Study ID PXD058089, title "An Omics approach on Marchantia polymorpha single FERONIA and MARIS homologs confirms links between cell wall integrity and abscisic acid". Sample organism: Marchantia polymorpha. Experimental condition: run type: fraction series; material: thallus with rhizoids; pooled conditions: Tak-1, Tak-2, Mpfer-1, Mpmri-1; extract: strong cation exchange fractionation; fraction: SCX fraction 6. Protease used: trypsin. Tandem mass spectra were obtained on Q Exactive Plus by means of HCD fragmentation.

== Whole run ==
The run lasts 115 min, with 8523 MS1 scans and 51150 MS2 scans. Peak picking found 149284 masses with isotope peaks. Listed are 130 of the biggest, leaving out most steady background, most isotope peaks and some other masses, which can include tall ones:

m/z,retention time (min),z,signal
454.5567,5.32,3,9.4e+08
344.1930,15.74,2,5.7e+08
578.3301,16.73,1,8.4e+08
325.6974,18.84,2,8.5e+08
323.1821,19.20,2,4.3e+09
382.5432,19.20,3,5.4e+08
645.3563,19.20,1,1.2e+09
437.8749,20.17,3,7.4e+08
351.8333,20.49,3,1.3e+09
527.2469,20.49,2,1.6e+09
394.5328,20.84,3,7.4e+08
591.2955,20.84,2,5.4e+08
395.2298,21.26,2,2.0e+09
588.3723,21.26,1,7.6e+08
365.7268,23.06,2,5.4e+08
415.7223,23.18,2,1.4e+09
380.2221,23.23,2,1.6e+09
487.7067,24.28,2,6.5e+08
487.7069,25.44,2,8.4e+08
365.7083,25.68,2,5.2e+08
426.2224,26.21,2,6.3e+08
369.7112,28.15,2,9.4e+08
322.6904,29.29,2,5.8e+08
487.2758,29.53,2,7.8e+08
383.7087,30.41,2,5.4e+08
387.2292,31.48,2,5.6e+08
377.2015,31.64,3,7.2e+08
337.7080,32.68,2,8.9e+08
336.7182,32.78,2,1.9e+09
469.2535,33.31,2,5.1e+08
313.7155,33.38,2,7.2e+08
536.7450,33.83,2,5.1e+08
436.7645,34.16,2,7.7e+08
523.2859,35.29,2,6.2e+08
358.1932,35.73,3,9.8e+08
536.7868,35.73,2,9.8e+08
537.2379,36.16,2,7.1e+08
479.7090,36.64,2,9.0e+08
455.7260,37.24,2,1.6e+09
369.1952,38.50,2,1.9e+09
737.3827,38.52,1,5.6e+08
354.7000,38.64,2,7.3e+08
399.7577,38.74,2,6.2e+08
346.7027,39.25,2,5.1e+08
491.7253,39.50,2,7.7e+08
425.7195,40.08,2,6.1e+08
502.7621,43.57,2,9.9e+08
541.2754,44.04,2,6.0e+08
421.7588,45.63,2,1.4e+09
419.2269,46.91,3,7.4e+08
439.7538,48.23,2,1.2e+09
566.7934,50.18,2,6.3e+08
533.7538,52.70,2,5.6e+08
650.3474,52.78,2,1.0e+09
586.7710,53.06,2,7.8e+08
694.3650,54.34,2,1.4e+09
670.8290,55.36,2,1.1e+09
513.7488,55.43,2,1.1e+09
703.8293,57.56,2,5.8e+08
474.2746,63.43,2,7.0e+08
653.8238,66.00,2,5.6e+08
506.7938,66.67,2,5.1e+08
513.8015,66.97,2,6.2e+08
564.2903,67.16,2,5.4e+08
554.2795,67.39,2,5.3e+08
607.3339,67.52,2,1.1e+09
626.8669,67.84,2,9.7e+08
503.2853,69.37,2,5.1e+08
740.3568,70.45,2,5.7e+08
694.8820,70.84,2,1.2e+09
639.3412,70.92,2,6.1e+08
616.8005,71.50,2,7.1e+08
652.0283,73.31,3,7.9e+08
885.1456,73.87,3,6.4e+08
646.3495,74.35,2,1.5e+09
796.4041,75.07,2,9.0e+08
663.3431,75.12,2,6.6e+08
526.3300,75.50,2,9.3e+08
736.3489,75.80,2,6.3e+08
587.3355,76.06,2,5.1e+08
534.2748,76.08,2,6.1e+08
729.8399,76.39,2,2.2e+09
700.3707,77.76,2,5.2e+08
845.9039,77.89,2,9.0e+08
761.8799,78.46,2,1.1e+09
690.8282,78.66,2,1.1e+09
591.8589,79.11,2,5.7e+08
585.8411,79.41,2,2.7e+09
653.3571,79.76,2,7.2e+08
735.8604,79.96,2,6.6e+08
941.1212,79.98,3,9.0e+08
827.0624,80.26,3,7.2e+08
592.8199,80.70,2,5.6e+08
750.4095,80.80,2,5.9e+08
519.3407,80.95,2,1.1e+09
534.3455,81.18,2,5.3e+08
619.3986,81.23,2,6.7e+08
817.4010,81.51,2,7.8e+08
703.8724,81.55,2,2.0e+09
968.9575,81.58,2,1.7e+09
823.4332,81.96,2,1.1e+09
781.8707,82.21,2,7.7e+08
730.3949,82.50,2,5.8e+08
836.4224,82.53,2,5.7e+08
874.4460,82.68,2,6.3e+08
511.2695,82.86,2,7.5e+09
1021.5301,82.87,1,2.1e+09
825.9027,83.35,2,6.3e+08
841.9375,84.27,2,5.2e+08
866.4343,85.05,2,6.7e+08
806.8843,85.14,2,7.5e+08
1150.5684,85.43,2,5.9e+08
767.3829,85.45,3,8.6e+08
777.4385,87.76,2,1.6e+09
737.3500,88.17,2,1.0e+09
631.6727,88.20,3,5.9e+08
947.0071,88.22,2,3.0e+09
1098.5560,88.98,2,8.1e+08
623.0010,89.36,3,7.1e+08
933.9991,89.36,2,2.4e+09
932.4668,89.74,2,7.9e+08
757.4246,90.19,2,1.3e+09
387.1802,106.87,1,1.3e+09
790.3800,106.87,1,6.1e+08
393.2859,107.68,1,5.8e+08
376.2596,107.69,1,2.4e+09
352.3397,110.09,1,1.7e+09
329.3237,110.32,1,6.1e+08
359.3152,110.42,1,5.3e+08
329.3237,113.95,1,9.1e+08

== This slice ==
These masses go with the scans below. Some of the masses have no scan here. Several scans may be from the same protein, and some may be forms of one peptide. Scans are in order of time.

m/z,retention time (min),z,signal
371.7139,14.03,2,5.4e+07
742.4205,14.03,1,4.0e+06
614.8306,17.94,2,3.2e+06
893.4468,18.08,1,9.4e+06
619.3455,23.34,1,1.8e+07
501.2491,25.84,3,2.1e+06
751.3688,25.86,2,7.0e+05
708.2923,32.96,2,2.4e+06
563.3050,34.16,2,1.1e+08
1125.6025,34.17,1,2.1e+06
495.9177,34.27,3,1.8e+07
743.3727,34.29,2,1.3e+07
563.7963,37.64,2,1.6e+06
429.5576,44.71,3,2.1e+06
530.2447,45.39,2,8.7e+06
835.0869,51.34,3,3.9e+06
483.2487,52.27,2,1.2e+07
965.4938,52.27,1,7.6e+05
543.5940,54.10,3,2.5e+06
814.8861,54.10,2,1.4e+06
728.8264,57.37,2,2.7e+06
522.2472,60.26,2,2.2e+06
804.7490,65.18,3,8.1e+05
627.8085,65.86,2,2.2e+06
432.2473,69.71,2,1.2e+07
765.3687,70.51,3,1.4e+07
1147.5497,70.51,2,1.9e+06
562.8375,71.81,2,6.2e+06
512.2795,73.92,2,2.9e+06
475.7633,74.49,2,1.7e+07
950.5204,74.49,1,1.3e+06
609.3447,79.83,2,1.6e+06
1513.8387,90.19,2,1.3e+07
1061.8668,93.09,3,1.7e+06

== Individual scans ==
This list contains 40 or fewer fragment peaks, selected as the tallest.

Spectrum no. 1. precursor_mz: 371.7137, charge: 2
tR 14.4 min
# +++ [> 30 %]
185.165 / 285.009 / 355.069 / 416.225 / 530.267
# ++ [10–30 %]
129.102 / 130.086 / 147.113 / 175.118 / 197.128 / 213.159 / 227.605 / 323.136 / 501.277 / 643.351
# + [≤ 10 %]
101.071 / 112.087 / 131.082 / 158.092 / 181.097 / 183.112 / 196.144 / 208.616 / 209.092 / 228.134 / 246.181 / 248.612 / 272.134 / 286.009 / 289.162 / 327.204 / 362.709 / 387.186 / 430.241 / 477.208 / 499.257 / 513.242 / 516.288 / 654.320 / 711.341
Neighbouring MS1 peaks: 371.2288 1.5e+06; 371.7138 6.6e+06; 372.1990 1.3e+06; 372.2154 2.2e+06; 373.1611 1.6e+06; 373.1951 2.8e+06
Sequence: VINPSGR
Confidence in the match: 95%
Ion assignments: Imm-R-NH3 at 112.087 | y1-NH3+ at 158.092 | y1+ at 175.118 | a2+ at 185.165 | y4++ at 208.616 | b2+ at 213.159 | int(IN) at 228.134 | b3+ at 327.204 | p-H2O++ at 362.709 | y4+ at 416.225 | y5-NH3+ at 513.242 | y5+ at 530.267 | y6+ at 643.351

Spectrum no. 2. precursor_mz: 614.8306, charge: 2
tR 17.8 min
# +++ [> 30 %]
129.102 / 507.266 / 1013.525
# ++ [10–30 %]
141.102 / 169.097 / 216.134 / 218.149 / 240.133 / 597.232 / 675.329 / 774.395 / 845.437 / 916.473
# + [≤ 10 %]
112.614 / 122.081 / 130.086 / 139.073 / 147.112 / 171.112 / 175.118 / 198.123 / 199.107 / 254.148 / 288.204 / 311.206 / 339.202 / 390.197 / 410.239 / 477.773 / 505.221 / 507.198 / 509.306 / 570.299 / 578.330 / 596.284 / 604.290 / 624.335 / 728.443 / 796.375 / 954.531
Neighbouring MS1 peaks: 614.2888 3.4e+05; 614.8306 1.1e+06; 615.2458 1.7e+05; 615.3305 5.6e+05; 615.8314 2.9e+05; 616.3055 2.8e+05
Sequence: unidentified

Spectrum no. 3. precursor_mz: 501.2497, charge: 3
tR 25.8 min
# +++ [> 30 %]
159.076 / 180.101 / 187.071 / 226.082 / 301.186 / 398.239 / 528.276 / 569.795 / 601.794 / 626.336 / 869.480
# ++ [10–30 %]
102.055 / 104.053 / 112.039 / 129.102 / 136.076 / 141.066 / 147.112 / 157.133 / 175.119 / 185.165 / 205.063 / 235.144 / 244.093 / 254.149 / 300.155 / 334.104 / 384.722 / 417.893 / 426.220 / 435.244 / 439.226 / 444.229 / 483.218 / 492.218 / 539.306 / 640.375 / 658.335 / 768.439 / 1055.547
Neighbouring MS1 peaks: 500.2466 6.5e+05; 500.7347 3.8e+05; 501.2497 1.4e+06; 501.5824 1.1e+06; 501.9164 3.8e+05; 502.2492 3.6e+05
Sequence: DALM[Oxidation]GETGANKPGPK
Confidence in the match: 99%
Ion assignments: Imm-E at 102.055 | Imm-M at 104.053 | y1-H2O+ at 129.102 | y1+ at 147.112 | a2+ at 159.076 | b2+ at 187.071 | int(M[Oxidation]G) at 205.063 | b3+ at 300.155 | y3+ at 301.186 | int(M[Oxidation]GE) at 334.104 | y8++ at 384.722 | y4+ at 398.239 | y9++ at 435.244 | y13+++ at 439.226 | y11++ at 528.276 | y12-CH4SO++ at 569.795 | y12++ at 601.794 | y13-CH4SO++ at 626.336 | y6+ at 640.375 | y13++ at 658.335 | y8+ at 768.439 | y9+ at 869.480 | y11+ at 1055.547

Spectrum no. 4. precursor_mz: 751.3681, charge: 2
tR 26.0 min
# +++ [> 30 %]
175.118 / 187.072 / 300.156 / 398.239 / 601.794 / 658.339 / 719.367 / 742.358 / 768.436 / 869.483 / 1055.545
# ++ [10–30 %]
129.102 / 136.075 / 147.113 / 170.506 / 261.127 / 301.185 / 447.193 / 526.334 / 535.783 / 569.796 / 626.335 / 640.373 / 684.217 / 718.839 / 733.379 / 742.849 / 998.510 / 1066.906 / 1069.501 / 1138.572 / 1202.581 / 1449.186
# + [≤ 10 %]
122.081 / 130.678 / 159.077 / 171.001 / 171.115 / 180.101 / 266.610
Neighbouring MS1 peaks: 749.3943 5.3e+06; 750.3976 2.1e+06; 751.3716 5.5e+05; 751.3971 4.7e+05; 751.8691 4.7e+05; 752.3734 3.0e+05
Same neutral mass as scan 3, at another charge and at about the same time. Shared peaks include scan 3's y3+, y4+, y6+, y8+, y9+, y11+, y12++ and y13++.
Sequence: DALM[Oxidation]GETGANKPGPK
Confidence in the match: 99%
Ion assignments: y1-H2O+ at 129.102 | y1+ at 147.113 | a2+ at 159.077 | b2+ at 187.072 | int(LM[Oxidation]) at 261.127 | b3+ at 300.156 | y3+ at 301.185 | y4+ at 398.239 | b4+ at 447.193 | y5+ at 526.334 | y12-CH4SO++ at 569.796 | y12++ at 601.794 | y13-CH4SO++ at 626.335 | y6+ at 640.373 | y13++ at 658.339 | p-CH4SO++ at 719.367 | p-H2O++ at 742.358 | p-NH3++ at 742.849 | y8+ at 768.436 | y9+ at 869.483 | y11+ at 1055.545 | y12+ at 1202.581

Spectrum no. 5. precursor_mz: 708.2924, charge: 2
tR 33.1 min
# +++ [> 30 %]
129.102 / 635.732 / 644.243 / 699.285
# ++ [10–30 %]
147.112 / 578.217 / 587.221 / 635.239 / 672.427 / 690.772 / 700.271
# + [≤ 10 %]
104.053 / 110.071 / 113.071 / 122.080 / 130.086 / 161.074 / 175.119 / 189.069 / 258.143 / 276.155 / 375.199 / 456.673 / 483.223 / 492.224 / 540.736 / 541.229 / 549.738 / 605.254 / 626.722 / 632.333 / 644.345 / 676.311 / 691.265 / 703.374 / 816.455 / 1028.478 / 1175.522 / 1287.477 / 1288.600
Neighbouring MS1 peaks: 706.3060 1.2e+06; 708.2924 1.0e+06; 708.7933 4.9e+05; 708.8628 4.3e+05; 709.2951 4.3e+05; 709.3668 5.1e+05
Sequence: not identified

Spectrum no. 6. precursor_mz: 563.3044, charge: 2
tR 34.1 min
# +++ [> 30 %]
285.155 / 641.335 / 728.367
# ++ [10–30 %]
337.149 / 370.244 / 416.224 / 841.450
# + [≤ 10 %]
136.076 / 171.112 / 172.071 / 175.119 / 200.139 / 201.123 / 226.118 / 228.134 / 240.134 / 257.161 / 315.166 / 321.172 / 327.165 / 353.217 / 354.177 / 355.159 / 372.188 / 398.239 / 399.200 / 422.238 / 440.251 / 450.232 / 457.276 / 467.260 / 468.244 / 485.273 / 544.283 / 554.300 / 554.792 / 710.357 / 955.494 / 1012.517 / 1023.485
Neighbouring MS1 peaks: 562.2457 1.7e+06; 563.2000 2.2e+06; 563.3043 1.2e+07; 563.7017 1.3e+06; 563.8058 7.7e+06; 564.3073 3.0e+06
Sequence: LGNLSPQPGSR
Confidence in the match: 99%
Ion assignments: b2+ at 171.112 | int(GN) at 172.071 | y1+ at 175.119 | int(NL-CO) at 200.139 | int(LS) at 201.123 | int(PQ) at 226.118 | int(NL) at 228.134 | a3+ at 257.161 | b3+ at 285.155 | int(NLS) at 315.166 | y6++ at 321.172 | a4+ at 370.244 | int(GNLS) at 372.188 | b4+ at 398.239 | y4-NH3+ at 399.200 | y4+ at 416.224 | a5+ at 457.276 | b5-H2O+ at 467.260 | b5-NH3+ at 468.244 | b5+ at 485.273 | y5+ at 544.283 | p-H2O++ at 554.300 | p-NH3++ at 554.792 | y6+ at 641.335 | y7-H2O+ at 710.357 | y7+ at 728.367 | y8+ at 841.450 | y9+ at 955.494 | y10+ at 1012.517

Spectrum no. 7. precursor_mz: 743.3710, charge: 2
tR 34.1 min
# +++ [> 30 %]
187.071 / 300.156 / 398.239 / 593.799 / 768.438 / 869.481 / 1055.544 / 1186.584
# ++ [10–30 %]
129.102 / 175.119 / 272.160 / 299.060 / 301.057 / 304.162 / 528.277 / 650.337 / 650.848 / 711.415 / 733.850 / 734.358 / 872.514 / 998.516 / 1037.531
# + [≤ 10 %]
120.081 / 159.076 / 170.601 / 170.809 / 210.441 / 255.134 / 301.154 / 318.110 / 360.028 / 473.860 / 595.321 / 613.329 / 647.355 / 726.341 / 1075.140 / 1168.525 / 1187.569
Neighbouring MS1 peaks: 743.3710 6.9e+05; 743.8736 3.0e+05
Against scan 4, this peptide measures about 15.99 Da lighter. Shared peaks include that scan's b2+, b3+, y4+, y8+, y9+ and y11+. Moved by the same mass, divided by the ion's charge: scan 4's y12+ to 1186.584, y12++ to 593.799, y13++ to 650.337.
Sequence: DALMGETGANKPGPK
Confidence in the match: 99%
Ion assignments: y1-H2O+ at 129.102 | a2+ at 159.076 | b2+ at 187.071 | a3+ at 272.160 | b3+ at 300.156 | int(MGE) at 318.110 | y4+ at 398.239 | y11++ at 528.277 | y12++ at 593.799 | y13++ at 650.337 | y7+ at 711.415 | p-H2O++ at 734.358 | y8+ at 768.438 | y9+ at 869.481 | y10+ at 998.516 | y11-H2O+ at 1037.531 | y11+ at 1055.544 | b12-NH3+ at 1168.525 | y12+ at 1186.584

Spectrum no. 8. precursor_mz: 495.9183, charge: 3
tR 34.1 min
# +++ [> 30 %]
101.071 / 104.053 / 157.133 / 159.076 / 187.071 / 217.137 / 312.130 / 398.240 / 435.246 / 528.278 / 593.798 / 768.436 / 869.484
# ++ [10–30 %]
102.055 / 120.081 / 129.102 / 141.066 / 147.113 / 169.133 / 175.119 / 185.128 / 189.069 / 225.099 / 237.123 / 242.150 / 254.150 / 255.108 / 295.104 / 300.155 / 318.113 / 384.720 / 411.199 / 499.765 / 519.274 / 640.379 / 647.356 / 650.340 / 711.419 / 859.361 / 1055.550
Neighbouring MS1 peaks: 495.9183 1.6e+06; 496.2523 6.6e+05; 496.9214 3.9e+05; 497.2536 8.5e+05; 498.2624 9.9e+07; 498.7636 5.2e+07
The same neutral mass as scan 7, in a different charge state and at about the same time. Recurring here: that scan's y4+, y7+, y8+, y9+, y11+, y11++, y12++ and y13++.
Sequence: DALMGETGANKPGPK
Confidence in the match: 99%
Ion assignments: Imm-E at 102.055 | Imm-M at 104.053 | y1-H2O+ at 129.102 | y1+ at 147.113 | int(AL-CO) at 157.133 | a2+ at 159.076 | int(AL) at 185.128 | b2+ at 187.071 | int(MG) at 189.069 | b3+ at 300.155 | int(MGE) at 318.113 | y8++ at 384.720 | y4+ at 398.240 | y9++ at 435.246 | y10++ at 499.765 | y11-H2O++ at 519.274 | y11++ at 528.278 | y12++ at 593.798 | y6+ at 640.379 | y13++ at 650.340 | y7+ at 711.419 | y8+ at 768.436 | y9+ at 869.484 | y11+ at 1055.550

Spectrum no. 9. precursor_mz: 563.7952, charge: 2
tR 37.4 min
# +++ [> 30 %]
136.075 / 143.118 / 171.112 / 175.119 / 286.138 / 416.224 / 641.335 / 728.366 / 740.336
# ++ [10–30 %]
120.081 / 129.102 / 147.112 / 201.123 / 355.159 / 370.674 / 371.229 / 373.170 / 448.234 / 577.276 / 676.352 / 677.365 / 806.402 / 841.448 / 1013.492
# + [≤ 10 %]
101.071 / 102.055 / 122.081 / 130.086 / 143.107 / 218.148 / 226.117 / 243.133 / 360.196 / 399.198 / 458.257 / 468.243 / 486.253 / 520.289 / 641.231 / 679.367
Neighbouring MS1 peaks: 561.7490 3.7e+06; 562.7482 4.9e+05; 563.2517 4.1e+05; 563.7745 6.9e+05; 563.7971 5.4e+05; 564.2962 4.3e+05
Against scan 6, this peptide measures about 0.98 Da heavier. Recurring here: that scan's b2+, y1+, y4+, y6+, y7+ and y8+. Moved by the same mass: that scan's b3+ to 286.138, b5+ to 486.253, y10+ to 1013.492.
Sequence: LGN[Deamidated]LSPQPGSR
Confidence in the match: 99%
Ion assignments: Imm-Q at 101.071 | a2+ at 143.118 | b2+ at 171.112 | y1+ at 175.119 | int(LS) at 201.123 | int(PQ) at 226.117 | b3+ at 286.138 | int(GN[Deamidated]LS) at 373.170 | y4-NH3+ at 399.198 | y4+ at 416.224 | a5+ at 458.257 | b5-H2O+ at 468.243 | b5+ at 486.253 | y6+ at 641.335 | y7+ at 728.366 | y8+ at 841.448 | y10+ at 1013.492

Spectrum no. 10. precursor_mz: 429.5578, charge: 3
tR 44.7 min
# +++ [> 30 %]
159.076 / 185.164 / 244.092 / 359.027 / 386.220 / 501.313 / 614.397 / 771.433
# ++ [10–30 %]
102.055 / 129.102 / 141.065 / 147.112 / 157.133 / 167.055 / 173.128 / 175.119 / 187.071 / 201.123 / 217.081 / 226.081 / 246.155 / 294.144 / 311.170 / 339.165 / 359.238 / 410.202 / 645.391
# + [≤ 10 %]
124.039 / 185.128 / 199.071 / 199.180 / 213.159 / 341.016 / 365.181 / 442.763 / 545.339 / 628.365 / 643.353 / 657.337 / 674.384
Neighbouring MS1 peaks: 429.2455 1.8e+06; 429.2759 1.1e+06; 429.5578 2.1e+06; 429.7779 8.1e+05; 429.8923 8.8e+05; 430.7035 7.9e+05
Sequence: GETDIPEELRK
Confidence in the match: 99%
Ion assignments: Imm-E at 102.055 | y1-H2O+ at 129.102 | y1+ at 147.112 | a2+ at 159.076 | b2+ at 187.071 | y6++ at 386.220 | y7++ at 442.763 | y4+ at 545.339 | y5+ at 674.384 | y6+ at 771.433

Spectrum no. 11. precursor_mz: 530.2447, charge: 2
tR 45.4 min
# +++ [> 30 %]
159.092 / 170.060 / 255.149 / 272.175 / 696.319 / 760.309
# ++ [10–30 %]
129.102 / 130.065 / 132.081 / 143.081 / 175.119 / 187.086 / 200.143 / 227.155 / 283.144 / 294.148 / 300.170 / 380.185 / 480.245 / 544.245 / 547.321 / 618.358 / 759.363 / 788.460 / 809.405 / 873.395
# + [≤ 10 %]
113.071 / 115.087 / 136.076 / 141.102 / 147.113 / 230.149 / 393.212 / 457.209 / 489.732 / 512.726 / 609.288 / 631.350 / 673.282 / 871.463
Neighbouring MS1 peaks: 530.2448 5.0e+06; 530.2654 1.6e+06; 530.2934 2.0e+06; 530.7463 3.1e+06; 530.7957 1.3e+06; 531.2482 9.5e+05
Sequence: WLSESYM[Oxidation]K
Confidence in the match: 99%
Ion assignments: y1-H2O+ at 129.102 | Imm-Y at 136.076 | y1+ at 147.113 | Imm-W at 159.092 | y2-CH4SO+ at 230.149 | a2+ at 272.175 | y2+ at 294.148 | b2+ at 300.170 | y3-CH4SO+ at 393.212 | y3+ at 457.209 | y4-CH4SO+ at 480.245 | y4+ at 544.245 | y5-CH4SO+ at 609.288 | y5+ at 673.282 | y6-CH4SO+ at 696.319 | y6+ at 760.309 | y7-CH4SO+ at 809.405 | y7+ at 873.395

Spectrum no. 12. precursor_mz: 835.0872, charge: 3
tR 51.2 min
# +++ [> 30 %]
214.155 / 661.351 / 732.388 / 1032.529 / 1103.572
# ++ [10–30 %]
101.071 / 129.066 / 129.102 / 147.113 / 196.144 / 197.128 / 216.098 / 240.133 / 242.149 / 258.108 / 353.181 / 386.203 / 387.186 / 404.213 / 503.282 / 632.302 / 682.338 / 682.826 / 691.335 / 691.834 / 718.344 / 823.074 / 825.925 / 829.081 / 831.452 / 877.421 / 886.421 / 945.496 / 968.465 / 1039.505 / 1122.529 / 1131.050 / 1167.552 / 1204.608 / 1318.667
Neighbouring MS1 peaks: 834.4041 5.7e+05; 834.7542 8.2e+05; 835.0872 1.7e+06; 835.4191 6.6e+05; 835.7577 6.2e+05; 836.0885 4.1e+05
Sequence: QIGAEKTEQAQNTASNVAGTVQEK as its M+1 isotope
Confidence in the match: 99%
Ion assignments: a1+ at 101.071 | int(GA) at 129.066 | y1-H2O+ at 129.102 | y1+ at 147.113 | a2+ at 214.155 | int(NT) at 216.098 | b2+ at 242.149 | int(EQ) at 258.108 | b4-NH3+ at 353.181 | y3-H2O+ at 386.203 | y3-NH3+ at 387.186 | y3+ at 404.213 | y4+ at 503.282 | y6+ at 661.351 | b13-H2O++ at 691.335 | b13-NH3++ at 691.834 | y7+ at 732.388 | p-NH3+++ at 829.081 | y8+ at 831.452 | b17-NH3++ at 877.421 | y9+ at 945.496 | b9-NH3+ at 968.465 | y10+ at 1032.529 | b10-NH3+ at 1039.505 | y11+ at 1103.572 | y22-NH3++ at 1122.529 | y22++ at 1131.050 | b11-NH3+ at 1167.552 | y12+ at 1204.608 | y13+ at 1318.667

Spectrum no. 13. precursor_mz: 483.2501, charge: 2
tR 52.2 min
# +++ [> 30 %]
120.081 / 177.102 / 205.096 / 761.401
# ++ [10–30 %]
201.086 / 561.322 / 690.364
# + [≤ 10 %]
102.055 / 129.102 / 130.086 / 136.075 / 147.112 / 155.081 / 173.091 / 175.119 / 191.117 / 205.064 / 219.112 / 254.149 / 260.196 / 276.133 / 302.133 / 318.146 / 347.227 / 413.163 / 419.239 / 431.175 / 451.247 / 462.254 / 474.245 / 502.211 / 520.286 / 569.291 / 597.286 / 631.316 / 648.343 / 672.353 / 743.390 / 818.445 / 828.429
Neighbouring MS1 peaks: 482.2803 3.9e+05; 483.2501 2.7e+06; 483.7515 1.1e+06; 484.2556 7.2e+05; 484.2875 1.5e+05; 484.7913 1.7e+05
Sequence: GFAEVDSIK
Confidence in the match: 99%
Ion assignments: Imm-E at 102.055 | Imm-F at 120.081 | y1-H2O+ at 129.102 | y1-NH3+ at 130.086 | y1+ at 147.112 | int(AE-CO) at 173.091 | a2+ at 177.102 | int(FA-CO) at 191.117 | int(AE) at 201.086 | b2+ at 205.096 | int(FA) at 219.112 | y2+ at 260.196 | b3+ at 276.133 | int(VDS) at 302.133 | y3+ at 347.227 | int(EVDS) at 431.175 | y4+ at 462.254 | p-H2O++ at 474.245 | y5+ at 561.322 | y6-H2O+ at 672.353 | y6+ at 690.364 | y7-H2O+ at 743.390 | y7+ at 761.401

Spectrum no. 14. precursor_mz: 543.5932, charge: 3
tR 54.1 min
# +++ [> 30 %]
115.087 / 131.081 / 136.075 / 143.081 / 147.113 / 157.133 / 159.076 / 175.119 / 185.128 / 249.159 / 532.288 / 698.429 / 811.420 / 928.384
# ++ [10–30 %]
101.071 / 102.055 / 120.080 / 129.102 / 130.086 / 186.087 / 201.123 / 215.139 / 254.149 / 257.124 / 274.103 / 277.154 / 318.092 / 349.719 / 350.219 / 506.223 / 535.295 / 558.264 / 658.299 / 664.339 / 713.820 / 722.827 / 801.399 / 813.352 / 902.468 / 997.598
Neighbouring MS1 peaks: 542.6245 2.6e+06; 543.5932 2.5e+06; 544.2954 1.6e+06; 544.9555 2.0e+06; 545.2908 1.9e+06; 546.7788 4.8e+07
Sequence: AIEAEDAQHNDFLR
Confidence in the match: 90%
Ion assignments: Imm-Q at 101.071 | Imm-E at 102.055 | Imm-F at 120.080 | a2+ at 157.133 | y1+ at 175.119 | b2+ at 185.128 | y4-H2O+ at 532.288 | y9++ at 558.264 | y11++ at 658.299 | y5+ at 664.339 | y12-H2O++ at 713.820 | y12++ at 722.827 | y6+ at 801.399

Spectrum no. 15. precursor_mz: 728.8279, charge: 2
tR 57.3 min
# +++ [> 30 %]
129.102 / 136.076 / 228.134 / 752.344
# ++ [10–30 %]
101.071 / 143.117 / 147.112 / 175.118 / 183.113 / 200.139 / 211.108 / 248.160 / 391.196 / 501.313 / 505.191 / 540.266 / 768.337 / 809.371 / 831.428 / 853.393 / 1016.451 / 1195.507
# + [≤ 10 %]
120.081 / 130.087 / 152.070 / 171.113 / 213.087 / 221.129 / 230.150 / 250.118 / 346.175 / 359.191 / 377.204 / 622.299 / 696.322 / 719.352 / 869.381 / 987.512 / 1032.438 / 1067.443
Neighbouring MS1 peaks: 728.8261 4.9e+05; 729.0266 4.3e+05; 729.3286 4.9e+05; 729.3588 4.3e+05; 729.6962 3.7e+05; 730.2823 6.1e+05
Sequence: unknown

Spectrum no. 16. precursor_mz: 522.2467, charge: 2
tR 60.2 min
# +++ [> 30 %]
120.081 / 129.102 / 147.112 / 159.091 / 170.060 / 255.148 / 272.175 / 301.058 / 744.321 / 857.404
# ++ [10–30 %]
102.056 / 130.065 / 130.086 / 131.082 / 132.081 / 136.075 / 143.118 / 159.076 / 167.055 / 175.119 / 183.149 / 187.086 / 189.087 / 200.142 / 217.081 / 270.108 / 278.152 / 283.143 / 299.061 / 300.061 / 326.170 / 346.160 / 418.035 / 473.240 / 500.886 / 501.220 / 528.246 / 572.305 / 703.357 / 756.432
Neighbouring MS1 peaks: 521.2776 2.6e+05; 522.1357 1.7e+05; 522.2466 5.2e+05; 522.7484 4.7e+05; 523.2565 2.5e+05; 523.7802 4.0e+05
Compared with scan 11, the neutral mass is about 16.00 Da lighter. Recurring here: scan 11's y1+. Moved by the same mass: that scan's y2+ to 278.152, y4+ to 528.246, y6+ to 744.321, y7+ to 857.404.
Sequence: WLSESYMK
Confidence in the match: 99%
Ion assignments: Imm-E at 102.056 | y1-H2O+ at 129.102 | y1-NH3+ at 130.086 | Imm-Y at 136.075 | y1+ at 147.112 | Imm-W at 159.091 | a2+ at 272.175 | y2+ at 278.152 | y4+ at 528.246 | y6+ at 744.321 | y7+ at 857.404

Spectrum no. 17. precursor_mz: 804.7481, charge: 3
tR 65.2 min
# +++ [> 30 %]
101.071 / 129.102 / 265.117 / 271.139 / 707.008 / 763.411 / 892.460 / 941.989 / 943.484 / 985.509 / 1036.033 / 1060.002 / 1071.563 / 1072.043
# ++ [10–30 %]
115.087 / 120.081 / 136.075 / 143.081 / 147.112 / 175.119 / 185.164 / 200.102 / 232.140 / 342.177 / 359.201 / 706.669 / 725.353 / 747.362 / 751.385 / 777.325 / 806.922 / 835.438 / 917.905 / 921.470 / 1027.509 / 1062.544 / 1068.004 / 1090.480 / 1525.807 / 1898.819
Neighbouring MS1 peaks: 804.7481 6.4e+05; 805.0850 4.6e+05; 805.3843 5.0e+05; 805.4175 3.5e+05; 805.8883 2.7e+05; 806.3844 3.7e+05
Sequence: AAQATSVNGSP[Oxidation]ILDKPVGEVTEGR
Confidence in the match: 70%
Ion assignments: Imm-Q at 101.071 | a2+ at 115.087 | b2+ at 143.081 | y1+ at 175.119 | int(AQ) at 200.102 | y2+ at 232.140 | b3+ at 271.139 | b4+ at 342.177 | b8-H2O+ at 725.353 | y7+ at 747.362 | y14++ at 763.411 | y15++ at 806.922 | y16++ at 835.438 | y17++ at 892.460 | y18++ at 941.989 | y9+ at 943.484 | y19++ at 985.509 | y20-NH3++ at 1027.509 | y20++ at 1036.033 | y21-H2O++ at 1062.544 | y10+ at 1071.563 | y14+ at 1525.807

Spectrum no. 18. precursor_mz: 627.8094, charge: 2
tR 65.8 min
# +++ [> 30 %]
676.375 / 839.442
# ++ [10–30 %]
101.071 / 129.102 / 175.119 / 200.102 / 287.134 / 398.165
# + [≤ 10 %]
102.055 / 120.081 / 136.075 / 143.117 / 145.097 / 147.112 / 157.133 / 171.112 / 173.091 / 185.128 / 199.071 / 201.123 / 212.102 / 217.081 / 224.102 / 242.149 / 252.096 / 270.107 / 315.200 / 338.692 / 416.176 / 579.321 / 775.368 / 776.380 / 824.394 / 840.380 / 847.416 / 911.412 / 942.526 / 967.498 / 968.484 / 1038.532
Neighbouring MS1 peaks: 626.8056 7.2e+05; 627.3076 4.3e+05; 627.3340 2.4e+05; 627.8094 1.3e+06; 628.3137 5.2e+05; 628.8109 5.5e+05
Sequence: ESAQYPGSFLR
Confidence in the match: 99%
Ion assignments: Imm-Q at 101.071 | a1+ at 102.055 | Imm-F at 120.081 | Imm-Y at 136.075 | y1+ at 175.119 | b2-H2O+ at 199.071 | int(AQ) at 200.102 | b2+ at 217.081 | b3-H2O+ at 270.107 | int(SAQ) at 287.134 | y6++ at 338.692 | b4-H2O+ at 398.165 | b4+ at 416.176 | y5+ at 579.321 | y6+ at 676.375 | y7+ at 839.442 | y8+ at 967.498 | y9+ at 1038.532

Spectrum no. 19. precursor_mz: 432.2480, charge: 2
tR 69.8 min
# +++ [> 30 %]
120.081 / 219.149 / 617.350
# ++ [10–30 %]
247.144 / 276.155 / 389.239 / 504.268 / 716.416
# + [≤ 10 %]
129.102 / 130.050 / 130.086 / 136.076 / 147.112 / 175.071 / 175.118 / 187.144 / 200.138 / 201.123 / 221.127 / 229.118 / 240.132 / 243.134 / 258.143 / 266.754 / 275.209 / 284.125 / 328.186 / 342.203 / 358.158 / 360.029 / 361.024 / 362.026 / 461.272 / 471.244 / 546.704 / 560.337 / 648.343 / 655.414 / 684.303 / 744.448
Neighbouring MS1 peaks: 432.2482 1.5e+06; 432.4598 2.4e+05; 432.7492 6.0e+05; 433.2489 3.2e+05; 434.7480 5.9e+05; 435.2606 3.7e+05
Sequence: FVIDIEK
Confidence in the match: 98%
Ion assignments: Imm-F at 120.081 | y1-H2O+ at 129.102 | y1-NH3+ at 130.086 | y1+ at 147.112 | int(ID-CO) at 201.123 | a2+ at 219.149 | int(ID) at 229.118 | int(IE) at 243.134 | b2+ at 247.144 | y2-H2O+ at 258.143 | y2+ at 276.155 | int(VID) at 328.186 | int(IDI) at 342.203 | int(DIE) at 358.158 | y3+ at 389.239 | int(IDIE) at 471.244 | y4+ at 504.268 | y5+ at 617.350 | y6+ at 716.416

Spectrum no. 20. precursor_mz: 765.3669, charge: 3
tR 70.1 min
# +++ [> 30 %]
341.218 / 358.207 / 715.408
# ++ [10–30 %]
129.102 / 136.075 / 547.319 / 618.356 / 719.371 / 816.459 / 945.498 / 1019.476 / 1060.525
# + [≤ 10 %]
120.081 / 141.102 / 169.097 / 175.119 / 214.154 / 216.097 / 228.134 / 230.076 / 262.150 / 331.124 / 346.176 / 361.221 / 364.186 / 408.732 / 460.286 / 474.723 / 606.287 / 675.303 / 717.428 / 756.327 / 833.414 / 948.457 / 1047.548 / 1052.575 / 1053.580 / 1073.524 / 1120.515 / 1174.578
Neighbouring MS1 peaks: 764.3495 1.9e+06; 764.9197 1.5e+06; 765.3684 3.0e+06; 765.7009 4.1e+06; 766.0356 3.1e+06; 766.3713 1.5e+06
Sequence: KQDSFLNDATNDETPASVVSR
Confidence in the match: 99%
Ion assignments: b2-H2O++ at 120.081 | int(PA-CO) at 141.102 | int(PA) at 169.097 | y1+ at 175.119 | int(TN) at 216.097 | int(LN) at 228.134 | int(ND) at 230.076 | y2+ at 262.150 | int(QDS) at 331.124 | y7++ at 358.207 | y3+ at 361.221 | y8++ at 408.732 | y4+ at 460.286 | b8++ at 474.723 | y5+ at 547.319 | b5+ at 606.287 | y6+ at 618.356 | b12++ at 675.303 | y7+ at 715.408 | b6+ at 719.371 | y8+ at 816.459 | b7+ at 833.414 | y9+ at 945.498 | b9+ at 1019.476 | y10+ at 1060.525 | b10+ at 1120.515 | y11+ at 1174.578

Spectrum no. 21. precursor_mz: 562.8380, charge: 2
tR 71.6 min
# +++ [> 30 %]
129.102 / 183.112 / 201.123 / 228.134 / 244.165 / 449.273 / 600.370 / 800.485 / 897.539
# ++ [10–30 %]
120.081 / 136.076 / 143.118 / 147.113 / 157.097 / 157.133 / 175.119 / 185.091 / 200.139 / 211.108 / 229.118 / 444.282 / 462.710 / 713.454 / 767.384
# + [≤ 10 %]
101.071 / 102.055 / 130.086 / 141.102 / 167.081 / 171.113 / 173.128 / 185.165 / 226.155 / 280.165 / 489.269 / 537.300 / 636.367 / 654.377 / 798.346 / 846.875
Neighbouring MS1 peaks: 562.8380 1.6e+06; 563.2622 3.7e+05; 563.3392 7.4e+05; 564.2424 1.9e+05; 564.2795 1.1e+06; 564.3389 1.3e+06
Sequence: INPSIGVSLPK
Confidence in the match: 99%
Ion assignments: y1-H2O+ at 129.102 | y1-NH3+ at 130.086 | int(IG-CO) at 143.118 | y1+ at 147.113 | int(GV) at 157.097 | int(PS-H2O) at 167.081 | int(IG) at 171.113 | int(SI-CO) at 173.128 | int(SI-H2O) at 183.112 | int(PS) at 185.091 | a2+ at 200.139 | int(SI) at 201.123 | b2-NH3+ at 211.108 | y2-H2O+ at 226.155 | b2+ at 228.134 | y2+ at 244.165 | y4+ at 444.282 | y9++ at 449.273 | y6+ at 600.370 | y7+ at 713.454 | y8+ at 800.485 | y9+ at 897.539

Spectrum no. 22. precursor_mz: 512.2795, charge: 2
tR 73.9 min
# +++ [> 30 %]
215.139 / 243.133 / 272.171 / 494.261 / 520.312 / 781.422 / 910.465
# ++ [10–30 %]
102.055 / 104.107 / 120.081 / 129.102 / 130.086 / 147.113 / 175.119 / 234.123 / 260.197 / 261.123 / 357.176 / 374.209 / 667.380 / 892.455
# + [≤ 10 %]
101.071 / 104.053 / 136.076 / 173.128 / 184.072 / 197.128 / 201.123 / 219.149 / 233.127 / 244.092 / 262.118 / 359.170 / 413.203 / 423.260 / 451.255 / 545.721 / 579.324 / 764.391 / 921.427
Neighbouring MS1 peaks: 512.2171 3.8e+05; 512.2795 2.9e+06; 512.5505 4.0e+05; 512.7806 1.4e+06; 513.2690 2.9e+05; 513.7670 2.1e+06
Sequence: LENFPYLK
Confidence in the match: 99%
Ion assignments: Imm-E at 102.055 | Imm-F at 120.081 | y1-H2O+ at 129.102 | y1-NH3+ at 130.086 | Imm-Y at 136.076 | y1+ at 147.113 | a2+ at 215.139 | int(PY-CO) at 233.127 | int(NF-CO) at 234.123 | b2+ at 243.133 | int(EN) at 244.092 | y2+ at 260.197 | int(PY) at 261.123 | int(NF) at 262.118 | b3+ at 357.176 | int(NFP) at 359.170 | int(PYL) at 374.209 | y3+ at 423.260 | y4+ at 520.312 | y5+ at 667.380 | y6-NH3+ at 764.391 | y6+ at 781.422 | y7-H2O+ at 892.455 | y7+ at 910.465

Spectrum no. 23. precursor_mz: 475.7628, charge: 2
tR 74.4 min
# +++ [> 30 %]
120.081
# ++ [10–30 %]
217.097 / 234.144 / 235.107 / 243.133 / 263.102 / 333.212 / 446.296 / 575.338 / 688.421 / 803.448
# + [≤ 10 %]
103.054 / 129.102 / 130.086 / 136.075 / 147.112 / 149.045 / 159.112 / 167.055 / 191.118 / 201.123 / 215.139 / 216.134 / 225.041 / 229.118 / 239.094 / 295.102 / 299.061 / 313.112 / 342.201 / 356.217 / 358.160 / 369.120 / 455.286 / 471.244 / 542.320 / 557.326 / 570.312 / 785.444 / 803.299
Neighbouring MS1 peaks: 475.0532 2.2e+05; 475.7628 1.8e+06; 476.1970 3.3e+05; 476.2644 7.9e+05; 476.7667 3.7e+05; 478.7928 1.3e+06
Sequence: FDIELVSK
Confidence in the match: 99%
Ion assignments: Imm-F at 120.081 | y1-H2O+ at 129.102 | y1-NH3+ at 130.086 | y1+ at 147.112 | int(DI-CO) at 201.123 | y4-NH3++ at 215.139 | y2-H2O+ at 216.134 | int(DI) at 229.118 | y2+ at 234.144 | a2+ at 235.107 | int(IE) at 243.133 | b2+ at 263.102 | y3+ at 333.212 | int(ELV) at 342.201 | int(IEL) at 356.217 | int(DIE) at 358.160 | y4+ at 446.296 | int(IELV) at 455.286 | int(DIEL) at 471.244 | y5-H2O+ at 557.326 | y5+ at 575.338 | y6+ at 688.421 | y7-H2O+ at 785.444 | y7+ at 803.448

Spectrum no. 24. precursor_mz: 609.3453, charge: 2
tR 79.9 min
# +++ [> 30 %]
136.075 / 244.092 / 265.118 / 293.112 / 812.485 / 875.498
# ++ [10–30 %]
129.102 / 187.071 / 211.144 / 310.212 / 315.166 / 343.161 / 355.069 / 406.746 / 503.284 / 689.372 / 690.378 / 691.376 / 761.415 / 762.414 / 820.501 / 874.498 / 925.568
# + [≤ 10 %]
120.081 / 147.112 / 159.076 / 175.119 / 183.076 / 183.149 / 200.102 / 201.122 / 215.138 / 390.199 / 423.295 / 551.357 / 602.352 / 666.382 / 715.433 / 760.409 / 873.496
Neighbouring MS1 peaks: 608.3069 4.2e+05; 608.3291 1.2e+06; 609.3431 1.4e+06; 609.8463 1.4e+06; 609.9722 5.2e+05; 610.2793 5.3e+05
Sequence: YEIPLVIQDK
Confidence in the match: 99%
Ion assignments: y1-H2O+ at 129.102 | Imm-Y at 136.075 | y1+ at 147.112 | int(IP-CO) at 183.149 | int(IP) at 211.144 | int(QD) at 244.092 | a2+ at 265.118 | b2+ at 293.112 | int(PLV) at 310.212 | y3+ at 390.199 | y7++ at 406.746 | int(IPLV) at 423.295 | y4+ at 503.284 | int(PLVIQ) at 551.357 | y5+ at 602.352 | int(PLVIQD) at 666.382 | y6+ at 715.433 | y7+ at 812.485 | y8+ at 925.568

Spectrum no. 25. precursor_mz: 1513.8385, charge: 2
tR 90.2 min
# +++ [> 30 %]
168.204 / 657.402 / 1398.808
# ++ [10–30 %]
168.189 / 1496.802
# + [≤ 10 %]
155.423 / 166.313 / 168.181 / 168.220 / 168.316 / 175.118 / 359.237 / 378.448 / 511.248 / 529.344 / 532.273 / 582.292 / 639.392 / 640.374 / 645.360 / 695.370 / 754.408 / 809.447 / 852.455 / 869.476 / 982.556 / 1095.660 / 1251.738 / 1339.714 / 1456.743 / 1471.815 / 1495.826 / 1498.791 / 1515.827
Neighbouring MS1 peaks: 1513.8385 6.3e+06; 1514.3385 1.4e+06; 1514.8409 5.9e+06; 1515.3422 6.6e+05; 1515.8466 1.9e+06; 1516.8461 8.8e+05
Sequence: unassigned

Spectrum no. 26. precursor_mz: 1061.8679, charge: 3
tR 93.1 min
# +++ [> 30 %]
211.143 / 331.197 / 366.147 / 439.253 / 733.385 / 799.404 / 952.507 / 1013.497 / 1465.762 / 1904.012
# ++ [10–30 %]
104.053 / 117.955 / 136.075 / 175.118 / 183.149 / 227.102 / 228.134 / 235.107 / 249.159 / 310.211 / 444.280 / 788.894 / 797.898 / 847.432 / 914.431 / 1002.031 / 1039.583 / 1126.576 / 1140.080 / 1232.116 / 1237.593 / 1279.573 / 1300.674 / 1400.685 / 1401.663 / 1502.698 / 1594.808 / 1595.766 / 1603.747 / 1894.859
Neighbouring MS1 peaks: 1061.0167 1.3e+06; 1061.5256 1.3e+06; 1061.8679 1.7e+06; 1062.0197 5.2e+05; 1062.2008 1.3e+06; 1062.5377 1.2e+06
Sequence: none found

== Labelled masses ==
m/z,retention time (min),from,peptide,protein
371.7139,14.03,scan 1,VINPSGR,Large ribosomal subunit protein uL15/eL18 domain-containing protein (A0A176WPF5)
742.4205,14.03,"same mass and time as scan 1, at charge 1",VINPSGR,Large ribosomal subunit protein uL15/eL18 domain-containing protein (A0A176WPF5)
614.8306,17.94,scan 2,no label,-
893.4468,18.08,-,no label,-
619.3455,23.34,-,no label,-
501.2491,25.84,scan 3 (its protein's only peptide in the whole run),DALM[Oxidation]GETGANKPGPK,Uncharacterized protein (A0A176VHP3) (rests on one peptide)
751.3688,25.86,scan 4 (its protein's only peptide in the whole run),DALM[Oxidation]GETGANKPGPK,Uncharacterized protein (A0A176VHP3) (rests on one peptide)
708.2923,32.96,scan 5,no label,-
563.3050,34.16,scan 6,LGNLSPQPGSR,Large ribosomal subunit protein uL15/eL18 domain-containing protein (A0A176WPF5)
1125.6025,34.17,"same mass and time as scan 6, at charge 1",LGNLSPQPGSR,Large ribosomal subunit protein uL15/eL18 domain-containing protein (A0A176WPF5)
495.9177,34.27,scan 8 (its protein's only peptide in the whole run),DALMGETGANKPGPK,Uncharacterized protein (A0A176VHP3) (rests on one peptide)
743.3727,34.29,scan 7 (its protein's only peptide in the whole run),DALMGETGANKPGPK,Uncharacterized protein (A0A176VHP3) (rests on one peptide)
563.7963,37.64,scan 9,LGN[Deamidated]LSPQPGSR,Large ribosomal subunit protein uL15/eL18 domain-containing protein (A0A176WPF5)
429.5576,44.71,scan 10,GETDIPEELRK,Thioredoxin-like fold domain-containing protein (A0A176WPY7)
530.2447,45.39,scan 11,WLSESYM[Oxidation]K,Large ribosomal subunit protein uL15/eL18 domain-containing protein (A0A176WPF5)
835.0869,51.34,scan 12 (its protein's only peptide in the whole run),QIGAEKTEQAQNTASNVAGTVQEK as its M+1 isotope,Uncharacterized protein (A0A176VHP3) (rests on one peptide)
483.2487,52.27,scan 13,GFAEVDSIK,Peroxidase (A0A176WFE1)
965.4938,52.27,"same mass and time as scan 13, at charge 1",GFAEVDSIK,Peroxidase (A0A176WFE1)
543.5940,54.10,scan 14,AIEAEDAQHNDFLR,Hexosyltransferase (A0A176WJN6)
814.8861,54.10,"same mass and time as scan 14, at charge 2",AIEAEDAQHNDFLR,Hexosyltransferase (A0A176WJN6)
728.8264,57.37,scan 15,no label,-
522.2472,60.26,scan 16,WLSESYMK,Large ribosomal subunit protein uL15/eL18 domain-containing protein (A0A176WPF5)
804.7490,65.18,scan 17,AAQATSVNGSP[Oxidation]ILDKPVGEVTEGR (uncertain),"Hexosyltransferase (A0A176WJN6), if the peptide is right"
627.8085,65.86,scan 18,ESAQYPGSFLR,Peroxidase (A0A176WFE1)
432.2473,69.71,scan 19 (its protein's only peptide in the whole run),FVIDIEK,Enoyl reductase (ER) domain-containing protein (A0AAF6B1B7) (rests on one peptide)
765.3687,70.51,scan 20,KQDSFLNDATNDETPASVVSR,Thioredoxin-like fold domain-containing protein (A0A176WPY7)
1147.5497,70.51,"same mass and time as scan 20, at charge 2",KQDSFLNDATNDETPASVVSR,Thioredoxin-like fold domain-containing protein (A0A176WPY7)
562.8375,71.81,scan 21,INPSIGVSLPK,U2A'/phosphoprotein 32 family A C-terminal domain-containing protein (A0A176WLG5)
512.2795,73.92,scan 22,LENFPYLK,U2A'/phosphoprotein 32 family A C-terminal domain-containing protein (A0A176WLG5)
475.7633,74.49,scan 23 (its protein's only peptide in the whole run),FDIELVSK,Carboxymethylenebutenolidase homolog (A0A176W084) (rests on one peptide)
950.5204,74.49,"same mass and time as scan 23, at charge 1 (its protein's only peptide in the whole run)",FDIELVSK,Carboxymethylenebutenolidase homolog (A0A176W084) (rests on one peptide)
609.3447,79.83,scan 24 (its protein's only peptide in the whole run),YEIPLVIQDK,Plastocyanin-like domain-containing protein (A0A679DXU4) (rests on one peptide)
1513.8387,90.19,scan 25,no label,-
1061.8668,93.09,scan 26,no label,-

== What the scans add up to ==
- Scans 1, 6, 9, 11 and 16: 3 peptides of Large ribosomal subunit protein uL15/eL18 domain-containing protein (AXG93_1864s1060, A0A176WPF5). These scans cover residues 82-92, 186-192 and 241-248 of its 268 residues.
- Scans 3, 4, 7, 8 and 12: 2 peptides of Uncharacterized protein (AXG93_4698s1090, A0A176VHP3). These scans cover residues 170-193 and 305-319 of its 319 residues.
- Scans 10 and 20: 2 peptides of Thioredoxin-like fold domain-containing protein (AXG93_4461s1480, A0A176WPY7). These scans cover residues 211-221 and 709-729 of its 816 residues.
- Scans 13 and 18: 2 peptides of Peroxidase (AXG93_4510s1290, A0A176WFE1). These scans cover residues 100-108 and 285-295 of its 330 residues.
- Scans 21 and 22: 2 peptides of U2A'/phosphoprotein 32 family A C-terminal domain-containing protein (AXG93_3822s1270, A0A176WLG5). These scans cover residues 57-64 and 79-89 of its 272 residues.